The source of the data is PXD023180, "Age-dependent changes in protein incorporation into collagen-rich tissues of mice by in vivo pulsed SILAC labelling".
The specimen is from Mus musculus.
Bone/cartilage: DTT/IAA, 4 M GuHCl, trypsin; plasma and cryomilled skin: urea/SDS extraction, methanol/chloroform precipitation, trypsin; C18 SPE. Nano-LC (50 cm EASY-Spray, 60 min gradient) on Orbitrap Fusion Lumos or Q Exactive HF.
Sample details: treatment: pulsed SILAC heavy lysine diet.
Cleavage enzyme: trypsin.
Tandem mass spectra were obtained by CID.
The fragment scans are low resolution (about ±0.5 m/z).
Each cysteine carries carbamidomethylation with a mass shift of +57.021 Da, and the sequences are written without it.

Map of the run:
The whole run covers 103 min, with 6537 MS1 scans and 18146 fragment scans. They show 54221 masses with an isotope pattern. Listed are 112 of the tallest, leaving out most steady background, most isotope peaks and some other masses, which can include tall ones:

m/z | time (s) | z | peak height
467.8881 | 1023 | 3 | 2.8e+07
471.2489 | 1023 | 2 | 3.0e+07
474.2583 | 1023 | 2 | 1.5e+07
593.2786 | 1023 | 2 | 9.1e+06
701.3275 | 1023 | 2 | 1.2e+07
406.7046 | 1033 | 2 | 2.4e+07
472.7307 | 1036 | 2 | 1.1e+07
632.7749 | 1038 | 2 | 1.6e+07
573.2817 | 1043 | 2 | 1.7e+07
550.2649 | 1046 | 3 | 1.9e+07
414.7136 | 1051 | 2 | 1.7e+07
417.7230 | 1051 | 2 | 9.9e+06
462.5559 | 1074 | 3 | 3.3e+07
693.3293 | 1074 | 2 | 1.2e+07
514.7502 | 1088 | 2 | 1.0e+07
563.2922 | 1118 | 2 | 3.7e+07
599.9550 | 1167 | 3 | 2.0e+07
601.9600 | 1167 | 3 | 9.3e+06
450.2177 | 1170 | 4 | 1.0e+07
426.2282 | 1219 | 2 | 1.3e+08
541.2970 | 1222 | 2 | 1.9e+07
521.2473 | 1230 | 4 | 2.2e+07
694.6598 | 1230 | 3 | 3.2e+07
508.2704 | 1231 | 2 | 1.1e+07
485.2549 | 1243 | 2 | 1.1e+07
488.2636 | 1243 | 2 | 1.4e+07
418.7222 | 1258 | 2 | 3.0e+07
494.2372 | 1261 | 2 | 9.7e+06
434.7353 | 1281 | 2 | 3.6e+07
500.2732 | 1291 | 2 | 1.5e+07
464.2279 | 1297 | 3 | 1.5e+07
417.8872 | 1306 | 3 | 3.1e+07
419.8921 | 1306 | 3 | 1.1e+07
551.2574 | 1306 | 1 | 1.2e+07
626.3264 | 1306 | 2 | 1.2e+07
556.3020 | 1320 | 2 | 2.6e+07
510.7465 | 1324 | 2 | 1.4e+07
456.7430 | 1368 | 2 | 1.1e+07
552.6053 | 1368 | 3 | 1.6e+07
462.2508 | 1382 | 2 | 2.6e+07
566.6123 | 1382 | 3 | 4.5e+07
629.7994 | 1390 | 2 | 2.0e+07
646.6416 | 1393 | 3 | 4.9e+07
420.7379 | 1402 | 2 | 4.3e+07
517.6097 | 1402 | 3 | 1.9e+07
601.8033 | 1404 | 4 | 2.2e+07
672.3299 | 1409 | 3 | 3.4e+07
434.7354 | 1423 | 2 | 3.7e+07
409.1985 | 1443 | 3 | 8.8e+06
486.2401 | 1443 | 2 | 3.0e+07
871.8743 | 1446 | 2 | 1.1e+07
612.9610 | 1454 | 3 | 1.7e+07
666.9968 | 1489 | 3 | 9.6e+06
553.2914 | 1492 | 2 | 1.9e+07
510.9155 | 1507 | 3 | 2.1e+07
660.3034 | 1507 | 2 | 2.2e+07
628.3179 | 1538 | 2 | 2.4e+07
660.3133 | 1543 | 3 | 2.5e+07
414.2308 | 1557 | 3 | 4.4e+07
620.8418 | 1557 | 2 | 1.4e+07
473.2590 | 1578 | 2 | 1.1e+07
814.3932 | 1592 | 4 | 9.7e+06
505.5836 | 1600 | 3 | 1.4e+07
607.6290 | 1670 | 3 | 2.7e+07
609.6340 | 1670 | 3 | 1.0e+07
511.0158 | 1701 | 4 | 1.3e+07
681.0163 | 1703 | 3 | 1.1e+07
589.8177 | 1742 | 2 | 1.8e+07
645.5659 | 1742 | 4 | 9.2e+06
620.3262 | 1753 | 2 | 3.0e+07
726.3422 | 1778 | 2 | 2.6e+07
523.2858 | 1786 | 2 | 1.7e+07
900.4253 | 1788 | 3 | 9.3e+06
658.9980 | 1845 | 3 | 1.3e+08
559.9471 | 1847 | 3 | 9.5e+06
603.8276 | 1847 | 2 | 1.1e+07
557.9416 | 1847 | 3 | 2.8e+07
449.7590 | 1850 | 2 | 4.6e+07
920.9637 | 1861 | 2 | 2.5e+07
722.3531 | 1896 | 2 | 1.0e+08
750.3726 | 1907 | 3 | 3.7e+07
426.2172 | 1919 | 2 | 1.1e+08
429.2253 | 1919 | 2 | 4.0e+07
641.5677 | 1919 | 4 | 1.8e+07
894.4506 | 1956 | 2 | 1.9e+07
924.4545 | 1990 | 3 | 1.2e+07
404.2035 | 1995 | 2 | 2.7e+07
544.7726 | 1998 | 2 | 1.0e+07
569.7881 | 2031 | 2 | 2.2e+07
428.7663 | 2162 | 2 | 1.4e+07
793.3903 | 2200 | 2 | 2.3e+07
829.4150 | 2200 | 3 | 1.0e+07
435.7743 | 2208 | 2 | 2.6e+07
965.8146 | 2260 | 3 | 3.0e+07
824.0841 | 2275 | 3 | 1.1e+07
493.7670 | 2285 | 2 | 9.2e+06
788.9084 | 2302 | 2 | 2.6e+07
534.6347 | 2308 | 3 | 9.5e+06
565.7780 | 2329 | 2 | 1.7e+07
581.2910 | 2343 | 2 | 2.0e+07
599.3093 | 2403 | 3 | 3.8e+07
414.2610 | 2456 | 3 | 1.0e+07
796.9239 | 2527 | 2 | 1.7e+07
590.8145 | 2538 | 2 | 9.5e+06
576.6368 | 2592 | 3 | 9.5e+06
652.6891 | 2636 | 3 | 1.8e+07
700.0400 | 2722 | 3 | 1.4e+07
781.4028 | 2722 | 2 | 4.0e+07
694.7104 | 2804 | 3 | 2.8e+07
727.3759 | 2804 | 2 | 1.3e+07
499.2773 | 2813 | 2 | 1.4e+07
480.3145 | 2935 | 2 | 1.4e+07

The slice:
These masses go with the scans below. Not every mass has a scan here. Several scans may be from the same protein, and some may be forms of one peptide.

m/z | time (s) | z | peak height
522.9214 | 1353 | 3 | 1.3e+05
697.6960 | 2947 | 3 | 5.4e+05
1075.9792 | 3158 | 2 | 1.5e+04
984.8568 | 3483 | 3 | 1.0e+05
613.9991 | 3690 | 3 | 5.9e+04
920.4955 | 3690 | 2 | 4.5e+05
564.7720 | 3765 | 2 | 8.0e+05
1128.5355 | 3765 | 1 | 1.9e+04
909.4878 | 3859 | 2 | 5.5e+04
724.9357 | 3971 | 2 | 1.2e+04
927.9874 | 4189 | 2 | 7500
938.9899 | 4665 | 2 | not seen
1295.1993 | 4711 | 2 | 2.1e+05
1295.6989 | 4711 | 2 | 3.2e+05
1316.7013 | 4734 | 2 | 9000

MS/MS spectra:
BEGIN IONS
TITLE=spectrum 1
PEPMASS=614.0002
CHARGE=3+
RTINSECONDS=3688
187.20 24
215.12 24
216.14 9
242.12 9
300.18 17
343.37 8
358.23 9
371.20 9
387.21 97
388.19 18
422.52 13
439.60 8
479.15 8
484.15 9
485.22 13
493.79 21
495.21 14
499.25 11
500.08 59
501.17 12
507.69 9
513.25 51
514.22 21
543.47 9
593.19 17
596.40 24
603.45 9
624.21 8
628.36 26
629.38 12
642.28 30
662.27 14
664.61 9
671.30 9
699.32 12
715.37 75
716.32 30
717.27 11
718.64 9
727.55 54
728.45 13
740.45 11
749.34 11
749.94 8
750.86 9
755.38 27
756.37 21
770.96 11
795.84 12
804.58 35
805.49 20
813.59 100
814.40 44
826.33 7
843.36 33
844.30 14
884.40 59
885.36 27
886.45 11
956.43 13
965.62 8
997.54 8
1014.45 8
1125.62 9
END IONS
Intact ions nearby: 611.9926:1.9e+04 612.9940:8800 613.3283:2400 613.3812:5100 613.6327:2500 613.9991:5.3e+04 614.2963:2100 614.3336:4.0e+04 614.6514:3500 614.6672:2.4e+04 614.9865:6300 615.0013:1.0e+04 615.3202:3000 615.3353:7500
Proposed peptides:
1. TLQGLEIELQSQLSM[+15.9949]K[+6.0201] (80%)
2. TIQGLEIELQSQLSM[+15.9949]K[+6.0201] (15%)
Source protein: Keratin, type I cytoskeletal 15 (Krt15, Q61414) (or a close relative)
Matched peaks, assuming the first: 300.18 = y_2 | 387.21 = y_3 | 500.08 = y_4 | 628.36 = y_5 | 715.37 = y_6 | 358.23 = y_6++ | 843.36 = y_7 | 956.43 = y_8 | 479.15 = y_8++ | 543.47 = y_9++ | 664.61 = y_11++ | 749.34 = y_13++ | 813.59 = y_14++ | 215.12 = b_2 | 513.25 = b_5 | 642.28 = b_6 | 755.38 = b_7 | 884.40 = b_8 | 997.54 = b_9 | 499.25 = b_9++ | 1125.62 = b_10 | 671.30 = b_12++ | 727.55 = b_13++ | 770.96 = b_14++ | 826.33 = y_7-NH3 | 804.58 = y_14-H2O++ | 495.21 = b_5-H2O | 485.22 = a_5 | 388.19 = y_3 iso1 | 501.17 = y_4 iso1 | 514.22 = b_5 iso1 | 629.38 = y_5 iso1 | 716.32 = y_6 iso1 | 844.30 = y_7 iso1 | 885.36 = b_8 iso1

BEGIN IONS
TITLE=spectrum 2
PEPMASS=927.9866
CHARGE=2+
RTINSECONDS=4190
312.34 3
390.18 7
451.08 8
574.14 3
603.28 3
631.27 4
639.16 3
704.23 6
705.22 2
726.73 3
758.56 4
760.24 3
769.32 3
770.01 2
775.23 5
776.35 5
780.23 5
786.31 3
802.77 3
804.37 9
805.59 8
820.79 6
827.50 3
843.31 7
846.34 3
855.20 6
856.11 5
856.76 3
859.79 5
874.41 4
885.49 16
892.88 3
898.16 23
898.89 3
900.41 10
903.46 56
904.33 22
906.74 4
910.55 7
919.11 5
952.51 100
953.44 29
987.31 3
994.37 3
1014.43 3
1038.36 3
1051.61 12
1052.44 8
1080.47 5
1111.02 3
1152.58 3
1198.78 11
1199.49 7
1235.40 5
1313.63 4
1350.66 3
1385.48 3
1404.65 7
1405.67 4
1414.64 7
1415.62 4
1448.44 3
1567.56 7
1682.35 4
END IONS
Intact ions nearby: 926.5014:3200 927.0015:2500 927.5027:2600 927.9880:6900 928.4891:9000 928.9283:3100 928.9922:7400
Proposed peptides:
1. DVLLTDFVPSM[+15.9949]AVYIR (99%)
Source protein: Dehydrogenase/reductase SDR family member 7B (Dhrs7b, Q99J47)
Matched peaks: 451.08 = y_3 | 855.20 = y_7 | 952.51 = y_8 | 1051.61 = y_9 | 1198.78 = y_10 | 1313.63 = y_11 | 1414.64 = y_12 | 804.37 = b_7 | 903.46 = b_8 | 1404.65 = b_13 | 1567.56 = b_14 | 603.28 = y_5-H2O | 639.16 = b_6-H2O | 786.31 = b_7-H2O | 885.49 = b_8-H2O | 919.11 = prec-H2O++ | 904.33 = b_8 iso1 | 953.44 = y_8 iso1 | 1052.44 = y_9 iso1 | 1405.67 = b_13 iso1 | 1415.62 = y_12 iso1

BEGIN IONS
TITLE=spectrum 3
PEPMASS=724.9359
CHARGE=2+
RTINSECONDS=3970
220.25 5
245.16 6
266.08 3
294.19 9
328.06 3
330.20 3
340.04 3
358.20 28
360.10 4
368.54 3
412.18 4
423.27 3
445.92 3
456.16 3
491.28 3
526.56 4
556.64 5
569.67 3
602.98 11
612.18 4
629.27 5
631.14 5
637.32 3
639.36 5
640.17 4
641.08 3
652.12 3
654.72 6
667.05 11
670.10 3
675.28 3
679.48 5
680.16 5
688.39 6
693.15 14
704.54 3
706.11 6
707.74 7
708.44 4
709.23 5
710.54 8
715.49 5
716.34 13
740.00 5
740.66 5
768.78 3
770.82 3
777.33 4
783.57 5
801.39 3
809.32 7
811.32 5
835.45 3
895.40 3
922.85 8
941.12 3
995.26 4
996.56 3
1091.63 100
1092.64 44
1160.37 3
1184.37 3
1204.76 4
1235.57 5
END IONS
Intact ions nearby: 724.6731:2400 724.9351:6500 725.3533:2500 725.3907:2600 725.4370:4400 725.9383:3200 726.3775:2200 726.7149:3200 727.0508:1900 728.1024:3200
Proposed peptides:
1. M[+15.9949]PIPVIQAFGILK[+6.0201] (80%)
2. MP[+15.9949]IPVIQAFGILK[+6.0201] (15%)
Source protein: Fumarate hydratase, mitochondrial (Fh, P97807)
Matched peaks, assuming the first: 1091.63 = y_10 | 1204.76 = y_11 | 602.98 = y_11++ | 245.16 = b_2 | 358.20 = b_3 | 340.04 = b_3-H2O | 996.56 = b_9-NH3 | 330.20 = a_3 | 1092.64 = y_10 iso1

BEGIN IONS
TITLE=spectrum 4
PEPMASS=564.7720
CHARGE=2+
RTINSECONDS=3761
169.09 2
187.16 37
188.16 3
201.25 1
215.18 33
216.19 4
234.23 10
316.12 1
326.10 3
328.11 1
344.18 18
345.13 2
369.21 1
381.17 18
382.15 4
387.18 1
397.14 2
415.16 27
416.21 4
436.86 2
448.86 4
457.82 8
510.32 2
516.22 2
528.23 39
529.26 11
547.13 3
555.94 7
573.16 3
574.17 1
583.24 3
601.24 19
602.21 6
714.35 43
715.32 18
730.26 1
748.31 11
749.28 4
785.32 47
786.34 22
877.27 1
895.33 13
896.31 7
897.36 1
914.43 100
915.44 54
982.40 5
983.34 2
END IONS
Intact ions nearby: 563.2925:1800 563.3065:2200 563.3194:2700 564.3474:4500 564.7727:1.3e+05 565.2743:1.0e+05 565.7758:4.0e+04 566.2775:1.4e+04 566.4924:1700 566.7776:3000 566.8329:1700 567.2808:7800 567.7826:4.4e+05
Proposed peptides:
1. DVEAWFFSK (99%)
Source protein: Keratin, type I cytoskeletal 15 (Krt15, Q61414) (or a close relative)
Matched peaks: 234.23 = y_2 | 381.17 = y_3 | 528.23 = y_4 | 714.35 = y_5 | 785.32 = y_6 | 914.43 = y_7 | 457.82 = y_7++ | 215.18 = b_2 | 344.18 = b_3 | 415.16 = b_4 | 601.24 = b_5 | 748.31 = b_6 | 895.33 = b_7 | 982.40 = b_8 | 448.86 = y_7-H2O++ | 326.10 = b_3-H2O | 397.14 = b_4-H2O | 583.24 = b_5-H2O | 730.26 = b_6-H2O | 187.16 = a_2 | 316.12 = a_3 | 573.16 = a_5 | 555.94 = prec-H2O++ | 382.15 = y_3 iso1 | 416.21 = b_4 iso1 | 529.26 = y_4 iso1 | 602.21 = b_5 iso1 | 715.32 = y_5 iso1 | 749.28 = b_6 iso1 | 786.34 = y_6 iso1 | 896.31 = b_7 iso1 | 915.44 = y_7 iso1 | 983.34 = b_8 iso1

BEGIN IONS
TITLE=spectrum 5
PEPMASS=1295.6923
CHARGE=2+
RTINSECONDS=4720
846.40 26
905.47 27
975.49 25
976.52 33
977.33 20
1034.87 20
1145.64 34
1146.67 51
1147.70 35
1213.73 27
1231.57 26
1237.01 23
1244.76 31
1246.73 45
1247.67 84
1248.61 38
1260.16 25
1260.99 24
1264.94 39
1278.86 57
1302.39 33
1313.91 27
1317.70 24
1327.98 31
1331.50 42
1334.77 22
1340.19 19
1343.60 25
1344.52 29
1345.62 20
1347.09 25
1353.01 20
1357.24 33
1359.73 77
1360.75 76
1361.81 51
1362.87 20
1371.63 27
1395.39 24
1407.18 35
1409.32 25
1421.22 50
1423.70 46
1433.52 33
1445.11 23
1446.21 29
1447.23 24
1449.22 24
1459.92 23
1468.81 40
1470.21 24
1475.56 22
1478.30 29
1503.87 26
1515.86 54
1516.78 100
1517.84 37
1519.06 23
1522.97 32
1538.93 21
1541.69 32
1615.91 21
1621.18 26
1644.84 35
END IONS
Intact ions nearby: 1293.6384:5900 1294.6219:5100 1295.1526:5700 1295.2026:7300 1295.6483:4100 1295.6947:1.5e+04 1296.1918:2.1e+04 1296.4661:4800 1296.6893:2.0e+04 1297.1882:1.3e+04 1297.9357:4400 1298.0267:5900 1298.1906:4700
Proposed peptides:
1. YATQLQQIQ[+0.9840]GVITGLETQLSELR (45%)
2. YATQLQQ[+0.9840]IQGVITGLETQLSELR (5%)
3. YATQLQ[+0.9840]QIQGVITGLETQLSELR (5%)
Source protein: Keratin, type I cytoskeletal 15 (Krt15, Q61414) (or a close relative), if the peptide is right
Matched peaks, assuming the first: 846.40 = y_7 | 975.49 = y_8 | 1145.64 = y_10 | 1246.73 = y_11 | 1359.73 = y_12 | 1515.86 = y_14 | 1644.84 = y_15 | 1231.57 = b_11 | 1615.91 = b_15 | 1213.73 = b_11-H2O | 1360.75 = y_12 iso1

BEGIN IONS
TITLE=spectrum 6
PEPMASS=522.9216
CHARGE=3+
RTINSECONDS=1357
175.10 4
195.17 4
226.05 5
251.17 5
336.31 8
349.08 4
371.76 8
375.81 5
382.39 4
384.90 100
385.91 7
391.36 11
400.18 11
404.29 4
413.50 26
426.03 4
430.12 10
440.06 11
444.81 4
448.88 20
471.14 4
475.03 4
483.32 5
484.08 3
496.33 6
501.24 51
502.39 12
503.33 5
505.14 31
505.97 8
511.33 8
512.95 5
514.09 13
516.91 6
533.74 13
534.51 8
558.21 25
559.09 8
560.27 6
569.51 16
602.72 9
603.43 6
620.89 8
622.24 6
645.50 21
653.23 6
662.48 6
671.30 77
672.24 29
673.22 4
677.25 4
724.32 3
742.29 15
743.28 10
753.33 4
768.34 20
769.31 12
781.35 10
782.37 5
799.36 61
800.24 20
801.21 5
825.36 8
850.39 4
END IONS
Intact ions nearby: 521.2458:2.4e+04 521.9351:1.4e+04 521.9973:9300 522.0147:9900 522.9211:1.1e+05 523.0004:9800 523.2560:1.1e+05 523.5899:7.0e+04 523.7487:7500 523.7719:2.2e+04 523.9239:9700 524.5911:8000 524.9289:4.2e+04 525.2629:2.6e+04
Proposed peptides:
1. GENEAGLPNM[+15.9949]SLQGK[+6.0201] (70%)
Source protein: N-acetylated alpha-linked acidic dipeptidase-like 2 (Naaladl2, A0A0N4SUJ3), if the peptide is right
Matched peaks: 799.36 = y_7 | 400.18 = y_7++ | 448.88 = y_8++ | 505.14 = y_9++ | 533.74 = y_10++ | 569.51 = y_11++ | 430.12 = b_4 | 501.24 = b_5 | 558.21 = b_6 | 671.30 = b_7 | 768.34 = b_8 | 384.90 = b_8++ | 781.35 = y_7-H2O | 391.36 = y_7-H2O++ | 502.39 = b_5 iso1 | 559.09 = b_6 iso1 | 672.24 = b_7 iso1 | 769.31 = b_8 iso1 | 800.24 = y_7 iso1

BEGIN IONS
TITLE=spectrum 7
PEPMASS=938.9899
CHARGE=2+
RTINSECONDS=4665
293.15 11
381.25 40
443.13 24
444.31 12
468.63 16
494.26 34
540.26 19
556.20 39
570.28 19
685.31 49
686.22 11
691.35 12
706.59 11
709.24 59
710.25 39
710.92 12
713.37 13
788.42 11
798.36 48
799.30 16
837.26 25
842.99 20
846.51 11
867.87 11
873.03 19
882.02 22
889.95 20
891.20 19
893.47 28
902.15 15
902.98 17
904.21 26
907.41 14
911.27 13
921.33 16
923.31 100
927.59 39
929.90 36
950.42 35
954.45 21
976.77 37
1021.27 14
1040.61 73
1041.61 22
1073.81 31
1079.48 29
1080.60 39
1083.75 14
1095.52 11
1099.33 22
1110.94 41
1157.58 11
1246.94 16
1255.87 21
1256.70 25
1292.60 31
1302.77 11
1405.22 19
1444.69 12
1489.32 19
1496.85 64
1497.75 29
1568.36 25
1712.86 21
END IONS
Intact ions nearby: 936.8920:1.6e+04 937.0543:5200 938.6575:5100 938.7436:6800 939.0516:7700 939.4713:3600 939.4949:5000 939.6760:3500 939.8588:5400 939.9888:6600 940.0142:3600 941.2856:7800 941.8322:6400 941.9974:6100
Proposed peptides:
1. [+43.0058]-TLQGLEIELQSQLSM[+15.9949]K (75%)
2. [+43.0058]-TIQGLEIELQSQLSM[+15.9949]K (15%)
Source protein: Keratin, type I cytoskeletal 15 (Krt15, Q61414) (or a close relative)
Matched peaks, assuming the first: 381.25 = y_3 | 494.26 = y_4 | 709.24 = y_6 | 837.26 = y_7 | 950.42 = y_8 | 1079.48 = y_9 | 540.26 = y_9++ | 443.13 = b_4 | 556.20 = b_5 | 685.31 = b_6 | 798.36 = b_7 | 927.59 = b_8 | 1040.61 = b_9 | 1496.85 = b_13 | 691.35 = y_6-H2O | 1712.86 = b_15-H2O | 929.90 = prec-H2O++ | 686.22 = b_6 iso1 | 799.30 = b_7 iso1 | 1041.61 = b_9 iso1 | 1497.75 = b_13 iso1

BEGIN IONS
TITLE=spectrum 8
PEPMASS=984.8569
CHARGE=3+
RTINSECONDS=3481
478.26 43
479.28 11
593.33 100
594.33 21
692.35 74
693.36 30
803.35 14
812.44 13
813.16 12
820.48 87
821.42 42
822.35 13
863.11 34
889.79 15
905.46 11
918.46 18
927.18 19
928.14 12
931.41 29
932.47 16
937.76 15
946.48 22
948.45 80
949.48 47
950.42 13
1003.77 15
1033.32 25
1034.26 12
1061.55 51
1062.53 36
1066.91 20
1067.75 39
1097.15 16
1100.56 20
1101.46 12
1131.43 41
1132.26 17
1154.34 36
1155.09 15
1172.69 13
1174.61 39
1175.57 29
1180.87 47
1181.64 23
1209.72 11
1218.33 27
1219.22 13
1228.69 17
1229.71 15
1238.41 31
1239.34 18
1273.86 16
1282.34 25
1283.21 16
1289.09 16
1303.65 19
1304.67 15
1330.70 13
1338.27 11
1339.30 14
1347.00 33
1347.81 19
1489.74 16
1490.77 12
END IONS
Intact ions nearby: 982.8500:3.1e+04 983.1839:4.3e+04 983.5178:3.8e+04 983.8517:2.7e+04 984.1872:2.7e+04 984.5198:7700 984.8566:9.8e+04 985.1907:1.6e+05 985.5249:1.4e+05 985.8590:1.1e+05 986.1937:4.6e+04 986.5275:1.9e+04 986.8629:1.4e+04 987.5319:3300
Proposed peptides:
1. TTFSVGQLVELERVFAARPYPDISTR (20%)
2. AAM[+15.9949]PRIYELAAGGTAVGTGLNTRIGFAEK as its M+1 isotope (15%)
3. AAMP[+15.9949]RIYELAAGGTAVGTGLNTRIGFAEK as its M+1 isotope (10%)
Matched peaks, assuming the first: 948.45 = y_8 | 946.48 = y_16++ | 1180.87 = y_20++ | 1339.30 = b_24++ | 931.41 = y_8-NH3 | 905.46 = a_9 | 593.33 = b_6 or y_15+++ | 889.79 = b_16++ or y_15++ | 1175.57 = y_10 or b_11 | 932.47 = y_8-NH3 iso1 | 949.48 = y_8 iso1

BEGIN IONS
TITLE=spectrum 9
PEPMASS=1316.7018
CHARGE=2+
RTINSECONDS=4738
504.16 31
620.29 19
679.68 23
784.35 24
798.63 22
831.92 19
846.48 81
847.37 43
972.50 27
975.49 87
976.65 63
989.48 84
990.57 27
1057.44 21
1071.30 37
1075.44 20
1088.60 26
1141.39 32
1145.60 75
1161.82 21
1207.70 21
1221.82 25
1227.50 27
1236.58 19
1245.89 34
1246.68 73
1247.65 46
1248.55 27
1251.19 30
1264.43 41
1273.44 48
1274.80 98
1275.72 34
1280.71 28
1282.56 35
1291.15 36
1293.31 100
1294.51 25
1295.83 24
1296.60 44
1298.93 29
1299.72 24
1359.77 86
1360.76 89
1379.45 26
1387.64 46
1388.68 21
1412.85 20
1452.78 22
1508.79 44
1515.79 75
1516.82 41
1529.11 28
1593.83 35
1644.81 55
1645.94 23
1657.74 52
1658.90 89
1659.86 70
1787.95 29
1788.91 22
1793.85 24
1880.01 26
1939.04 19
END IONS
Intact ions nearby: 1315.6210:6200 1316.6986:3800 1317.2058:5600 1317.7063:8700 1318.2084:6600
Proposed peptides:
1. [+43.0058]-YATQLQQIQGVITGLETQLSELR (40%)
Source protein: Keratin, type I cytoskeletal 15 (Krt15, Q61414) (or a close relative), if the peptide is right
Matched peaks: 504.16 = y_4 | 846.48 = y_7 | 975.49 = y_8 | 1088.60 = y_9 | 1145.60 = y_10 | 1246.68 = y_11 | 1359.77 = y_12 | 1515.79 = y_14 | 620.29 = b_5 | 989.48 = b_8 | 1657.74 = b_15 | 972.50 = b_8-NH3 | 847.37 = y_7 iso1 | 976.65 = y_8 iso1 | 990.57 = b_8 iso1 | 1247.65 = y_11 iso1 | 1360.76 = y_12 iso1 | 1516.82 = y_14 iso1

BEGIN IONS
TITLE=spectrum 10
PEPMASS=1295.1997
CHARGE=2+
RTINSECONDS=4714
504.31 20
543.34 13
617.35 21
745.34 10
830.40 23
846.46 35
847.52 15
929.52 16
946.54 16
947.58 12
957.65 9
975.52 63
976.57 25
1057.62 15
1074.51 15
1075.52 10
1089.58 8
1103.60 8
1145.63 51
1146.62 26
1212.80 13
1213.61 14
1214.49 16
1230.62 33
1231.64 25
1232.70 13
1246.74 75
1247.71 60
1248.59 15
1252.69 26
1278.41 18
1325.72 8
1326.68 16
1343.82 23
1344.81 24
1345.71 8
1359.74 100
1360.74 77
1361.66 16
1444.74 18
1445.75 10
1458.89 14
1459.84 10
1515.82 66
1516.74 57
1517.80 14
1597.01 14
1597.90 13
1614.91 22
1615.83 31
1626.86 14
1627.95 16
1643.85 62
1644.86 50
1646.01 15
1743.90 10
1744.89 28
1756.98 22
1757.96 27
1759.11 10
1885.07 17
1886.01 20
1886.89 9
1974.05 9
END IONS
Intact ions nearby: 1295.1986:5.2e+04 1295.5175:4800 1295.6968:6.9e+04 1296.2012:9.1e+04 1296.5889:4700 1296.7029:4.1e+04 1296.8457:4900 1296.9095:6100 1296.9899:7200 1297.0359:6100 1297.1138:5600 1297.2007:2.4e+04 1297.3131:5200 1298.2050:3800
Proposed peptides:
1. YATQLQQIQGVITGLETQLSELR (99%)
Source protein: Keratin, type I cytoskeletal 15 (Krt15, Q61414) (or a close relative)
Matched peaks: 504.31 = y_4 | 617.35 = y_5 | 745.34 = y_6 | 846.46 = y_7 | 975.52 = y_8 | 1145.63 = y_10 | 1246.74 = y_11 | 1359.74 = y_12 | 1458.89 = y_13 | 1515.82 = y_14 | 1643.85 = y_15 | 1756.98 = y_16 | 1885.07 = y_17 | 946.54 = b_8 | 1074.51 = b_9 | 1230.62 = b_11 | 1343.82 = b_12 | 1444.74 = b_13 | 1614.91 = b_15 | 1743.90 = b_16 | 1626.86 = y_15-NH3 | 929.52 = b_8-NH3 | 1057.62 = b_9-NH3 | 1325.72 = b_12-H2O | 1326.68 = b_12-NH3 | 1103.60 = a_10 | 1213.61 = b_11-NH3 or y_22++ | 847.52 = y_7 iso1 | 976.57 = y_8 iso1 | 1075.52 = b_9 iso1 | 1146.62 = y_10 iso1 | 1231.64 = b_11 iso1 | 1247.71 = y_11 iso1 | 1360.74 = y_12 iso1 | 1445.75 = b_13 iso1 | 1459.84 = y_13 iso1 | 1516.74 = y_14 iso1 | 1627.95 = y_15-NH3 iso1 | 1644.86 = y_15 iso1 | 1757.96 = y_16 iso1 | 1886.01 = y_17 iso1

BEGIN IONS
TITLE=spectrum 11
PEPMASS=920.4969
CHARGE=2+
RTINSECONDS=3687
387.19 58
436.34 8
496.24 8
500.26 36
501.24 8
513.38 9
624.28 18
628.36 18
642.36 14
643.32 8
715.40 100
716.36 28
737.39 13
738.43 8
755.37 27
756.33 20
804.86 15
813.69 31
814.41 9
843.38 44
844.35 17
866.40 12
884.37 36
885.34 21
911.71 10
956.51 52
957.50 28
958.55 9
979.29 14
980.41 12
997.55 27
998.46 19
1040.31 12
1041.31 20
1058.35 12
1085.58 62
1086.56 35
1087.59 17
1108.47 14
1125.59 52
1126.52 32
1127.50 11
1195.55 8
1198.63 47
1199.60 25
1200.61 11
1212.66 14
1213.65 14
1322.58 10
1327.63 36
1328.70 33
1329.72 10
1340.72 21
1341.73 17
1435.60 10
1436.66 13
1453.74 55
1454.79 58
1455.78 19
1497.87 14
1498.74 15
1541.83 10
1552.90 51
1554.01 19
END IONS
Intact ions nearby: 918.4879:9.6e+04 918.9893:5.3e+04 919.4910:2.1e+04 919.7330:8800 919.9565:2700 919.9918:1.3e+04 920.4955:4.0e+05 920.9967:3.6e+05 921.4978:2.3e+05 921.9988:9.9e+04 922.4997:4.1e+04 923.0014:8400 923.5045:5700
Proposed peptides:
1. TLQGLEIELQSQLSM[+15.9949]K[+6.0201] (80%)
2. TIQGLEIELQSQLSM[+15.9949]K[+6.0201] (15%)
Source protein: Keratin, type I cytoskeletal 15 (Krt15, Q61414) (or a close relative)
Matched peaks, assuming the first: 387.19 = y_3 | 500.26 = y_4 | 628.36 = y_5 | 715.40 = y_6 | 843.38 = y_7 | 956.51 = y_8 | 1085.58 = y_9 | 1198.63 = y_10 | 1327.63 = y_11 | 1497.87 = y_13 | 813.69 = y_14++ | 513.38 = b_5 | 642.36 = b_6 | 755.37 = b_7 | 884.37 = b_8 | 997.55 = b_9 | 1125.59 = b_10 | 1212.66 = b_11 | 1340.72 = b_12 | 1453.74 = b_13 | 496.24 = b_5-NH3 | 624.28 = b_6-H2O | 737.39 = b_7-H2O | 866.40 = b_8-H2O | 1108.47 = b_10-NH3 | 1195.55 = b_11-NH3 | 1322.58 = b_12-H2O | 1436.66 = b_13-NH3 | 911.71 = prec-H2O++ | 501.24 = y_4 iso1 | 716.36 = y_6 iso1 | 844.35 = y_7 iso1 | 885.34 = b_8 iso1 | 957.50 = y_8 iso1 | 998.46 = b_9 iso1 | 1086.56 = y_9 iso1 | 1126.52 = b_10 iso1 | 1199.60 = y_10 iso1 | 1328.70 = y_11 iso1 | 1341.73 = b_12 iso1 | 1454.79 = b_13 iso1 | 1498.74 = y_13 iso1

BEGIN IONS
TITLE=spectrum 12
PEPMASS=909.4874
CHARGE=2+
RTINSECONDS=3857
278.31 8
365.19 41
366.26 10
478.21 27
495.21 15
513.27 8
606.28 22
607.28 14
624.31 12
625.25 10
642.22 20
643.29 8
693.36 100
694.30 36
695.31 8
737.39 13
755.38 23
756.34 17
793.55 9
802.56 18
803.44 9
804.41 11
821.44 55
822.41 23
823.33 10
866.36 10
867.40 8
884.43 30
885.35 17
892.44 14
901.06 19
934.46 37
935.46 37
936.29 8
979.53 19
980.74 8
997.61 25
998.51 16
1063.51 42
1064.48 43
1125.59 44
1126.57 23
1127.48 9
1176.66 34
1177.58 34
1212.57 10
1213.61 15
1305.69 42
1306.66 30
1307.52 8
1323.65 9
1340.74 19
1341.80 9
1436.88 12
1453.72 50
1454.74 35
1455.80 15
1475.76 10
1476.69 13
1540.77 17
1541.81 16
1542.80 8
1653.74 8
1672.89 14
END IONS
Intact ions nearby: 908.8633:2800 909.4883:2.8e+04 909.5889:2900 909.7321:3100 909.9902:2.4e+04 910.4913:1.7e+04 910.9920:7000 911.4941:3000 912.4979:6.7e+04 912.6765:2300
Proposed peptides:
1. TLQGLEIELQSQLSMK (50%)
2. TIQGLEIELQSQLSMK (50%)
Source protein: Keratin, type I cytoskeletal 15 (Krt15, Q61414) (or a close relative)
Matched peaks, assuming the first: 278.31 = y_2 | 365.19 = y_3 | 478.21 = y_4 | 606.28 = y_5 | 693.36 = y_6 | 821.44 = y_7 | 934.46 = y_8 | 1063.51 = y_9 | 1176.66 = y_10 | 1305.69 = y_11 | 1475.76 = y_13 | 802.56 = y_14++ | 513.27 = b_5 | 642.22 = b_6 | 755.38 = b_7 | 884.43 = b_8 | 997.61 = b_9 | 1125.59 = b_10 | 1212.57 = b_11 | 1340.74 = b_12 | 1453.72 = b_13 | 1540.77 = b_14 | 804.41 = y_7-NH3 | 793.55 = y_14-H2O++ | 495.21 = b_5-H2O | 624.31 = b_6-H2O | 737.39 = b_7-H2O | 866.36 = b_8-H2O | 979.53 = b_9-H2O | 1323.65 = b_12-NH3 | 1653.74 = b_15-H2O | 366.26 = y_3 iso1 | 643.29 = b_6 iso1 | 694.30 = y_6 iso1 | 822.41 = y_7 iso1 | 885.35 = b_8 iso1 | 998.51 = b_9 iso1 | 1126.57 = b_10 iso1 | 1306.66 = y_11 iso1 | 1341.80 = b_12 iso1 | 1454.74 = b_13 iso1 | 1541.81 = b_14 iso1

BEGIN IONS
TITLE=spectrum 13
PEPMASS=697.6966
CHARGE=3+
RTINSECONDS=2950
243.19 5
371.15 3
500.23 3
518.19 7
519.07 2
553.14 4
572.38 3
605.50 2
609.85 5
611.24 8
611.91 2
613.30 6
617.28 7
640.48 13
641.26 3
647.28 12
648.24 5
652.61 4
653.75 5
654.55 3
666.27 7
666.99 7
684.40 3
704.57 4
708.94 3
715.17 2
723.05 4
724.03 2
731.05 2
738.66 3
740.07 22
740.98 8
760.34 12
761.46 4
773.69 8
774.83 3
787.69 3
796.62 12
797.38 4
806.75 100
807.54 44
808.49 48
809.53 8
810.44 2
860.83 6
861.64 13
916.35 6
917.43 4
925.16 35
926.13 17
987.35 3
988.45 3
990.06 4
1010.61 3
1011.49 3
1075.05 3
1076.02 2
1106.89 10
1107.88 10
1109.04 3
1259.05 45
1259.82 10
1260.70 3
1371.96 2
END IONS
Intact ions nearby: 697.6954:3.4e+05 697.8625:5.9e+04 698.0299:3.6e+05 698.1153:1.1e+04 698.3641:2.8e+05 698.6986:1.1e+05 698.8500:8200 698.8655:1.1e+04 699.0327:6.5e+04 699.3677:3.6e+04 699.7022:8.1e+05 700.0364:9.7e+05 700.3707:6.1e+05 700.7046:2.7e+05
Proposed peptides:
1. LEQEIATYRNLLEGQDAK (99%)
Source protein: Keratin, type I cytoskeletal 15 (Krt15, Q61414) (or a close relative)
Matched peaks: 518.19 = y_5 | 647.28 = y_6 | 760.34 = y_7 | 987.35 = y_9 | 572.38 = y_10++ | 653.75 = y_11++ | 704.57 = y_12++ | 740.07 = y_13++ | 796.62 = y_14++ | 860.83 = y_15++ | 925.16 = y_16++ | 243.19 = b_2 | 371.15 = b_3 | 613.30 = b_5 | 684.40 = b_6 | 609.85 = b_10++ | 723.05 = b_12++ | 806.75 = b_14-H2O++ | 519.07 = y_5 iso1 | 648.24 = y_6 iso1 | 761.46 = y_7 iso1

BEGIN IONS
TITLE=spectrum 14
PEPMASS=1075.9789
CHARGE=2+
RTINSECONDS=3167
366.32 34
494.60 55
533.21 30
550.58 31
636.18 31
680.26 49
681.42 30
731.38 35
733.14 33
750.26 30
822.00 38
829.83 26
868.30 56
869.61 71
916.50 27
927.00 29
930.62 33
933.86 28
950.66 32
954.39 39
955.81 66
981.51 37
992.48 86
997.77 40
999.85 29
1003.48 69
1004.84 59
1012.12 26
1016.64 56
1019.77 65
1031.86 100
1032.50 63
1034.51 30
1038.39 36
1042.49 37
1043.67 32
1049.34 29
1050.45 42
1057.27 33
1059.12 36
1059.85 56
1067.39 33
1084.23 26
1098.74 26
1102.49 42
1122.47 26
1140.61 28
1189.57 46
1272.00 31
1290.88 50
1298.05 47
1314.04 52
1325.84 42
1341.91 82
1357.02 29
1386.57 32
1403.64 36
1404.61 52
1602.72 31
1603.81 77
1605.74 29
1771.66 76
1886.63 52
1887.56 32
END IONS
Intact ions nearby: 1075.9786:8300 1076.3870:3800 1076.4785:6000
Proposed peptides:
1. CEMEAQNQEYNM[+15.9949]LLDIK[+6.0201] (55%)
Source protein: Keratin, type I cytoskeletal 15 (Krt15, Q61414) (or a close relative), if the peptide is right
Matched peaks: 494.60 = y_4 | 1031.86 = y_8 | 550.58 = b_4 | 731.38 = b_6-H2O | 1067.39 = prec-H2O++

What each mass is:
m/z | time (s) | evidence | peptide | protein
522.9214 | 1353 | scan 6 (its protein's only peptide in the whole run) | GENEAGLPNM[+15.9949]SLQGK[+6.0201] (uncertain) | Naaladl2, if the peptide is right (rests on one peptide)
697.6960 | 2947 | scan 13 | LEQEIATYRNLLEGQDAK | Krt15 (or a close relative)
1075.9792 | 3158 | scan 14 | CEMEAQNQEYNM[+15.9949]LLDIK[+6.0201] (uncertain) | Krt15 (or a close relative), if the peptide is right
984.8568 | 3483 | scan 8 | TTFSVGQLVELERVFAARPYPDISTR (only a guess) | -
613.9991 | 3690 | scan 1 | TLQGLEIELQSQLSM[+15.9949]K[+6.0201] (I or L uncertain) | Krt15 (or a close relative)
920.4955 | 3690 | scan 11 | TLQGLEIELQSQLSM[+15.9949]K[+6.0201] (I or L uncertain) | Krt15 (or a close relative)
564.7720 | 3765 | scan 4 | DVEAWFFSK | Krt15 (or a close relative)
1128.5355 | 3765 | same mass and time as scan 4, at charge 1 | DVEAWFFSK | Krt15 (or a close relative)
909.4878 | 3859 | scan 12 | TLQGLEIELQSQLSMK (I or L uncertain) | Krt15 (or a close relative)
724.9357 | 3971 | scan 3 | M[+15.9949]PIPVIQAFGILK[+6.0201] (site uncertain) | Fh
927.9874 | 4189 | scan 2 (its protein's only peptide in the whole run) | DVLLTDFVPSM[+15.9949]AVYIR | Dhrs7b (rests on one peptide)
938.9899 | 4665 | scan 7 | [+43.0058]-TLQGLEIELQSQLSM[+15.9949]K (I or L uncertain) | Krt15 (or a close relative)
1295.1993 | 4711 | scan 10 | YATQLQQIQGVITGLETQLSELR | Krt15 (or a close relative)
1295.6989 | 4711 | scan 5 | YATQLQQIQ[+0.9840]GVITGLETQLSELR (only a guess) | Krt15 (or a close relative), if the peptide is right
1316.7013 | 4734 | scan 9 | [+43.0058]-YATQLQQIQGVITGLETQLSELR (only a guess) | Krt15 (or a close relative), if the peptide is right

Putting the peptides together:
- Scans 1, 4, 7, 10, 11, 12 and 13: 4 peptides of Keratin, type I cytoskeletal 15 (Krt15, Q61414). These scans cover residues 285-293, 321-336, 350-372 and 392-409 of its 452 residues. 1 of the peptides could also come from a close relative. Scans 5, 9 and 14 may belong here too.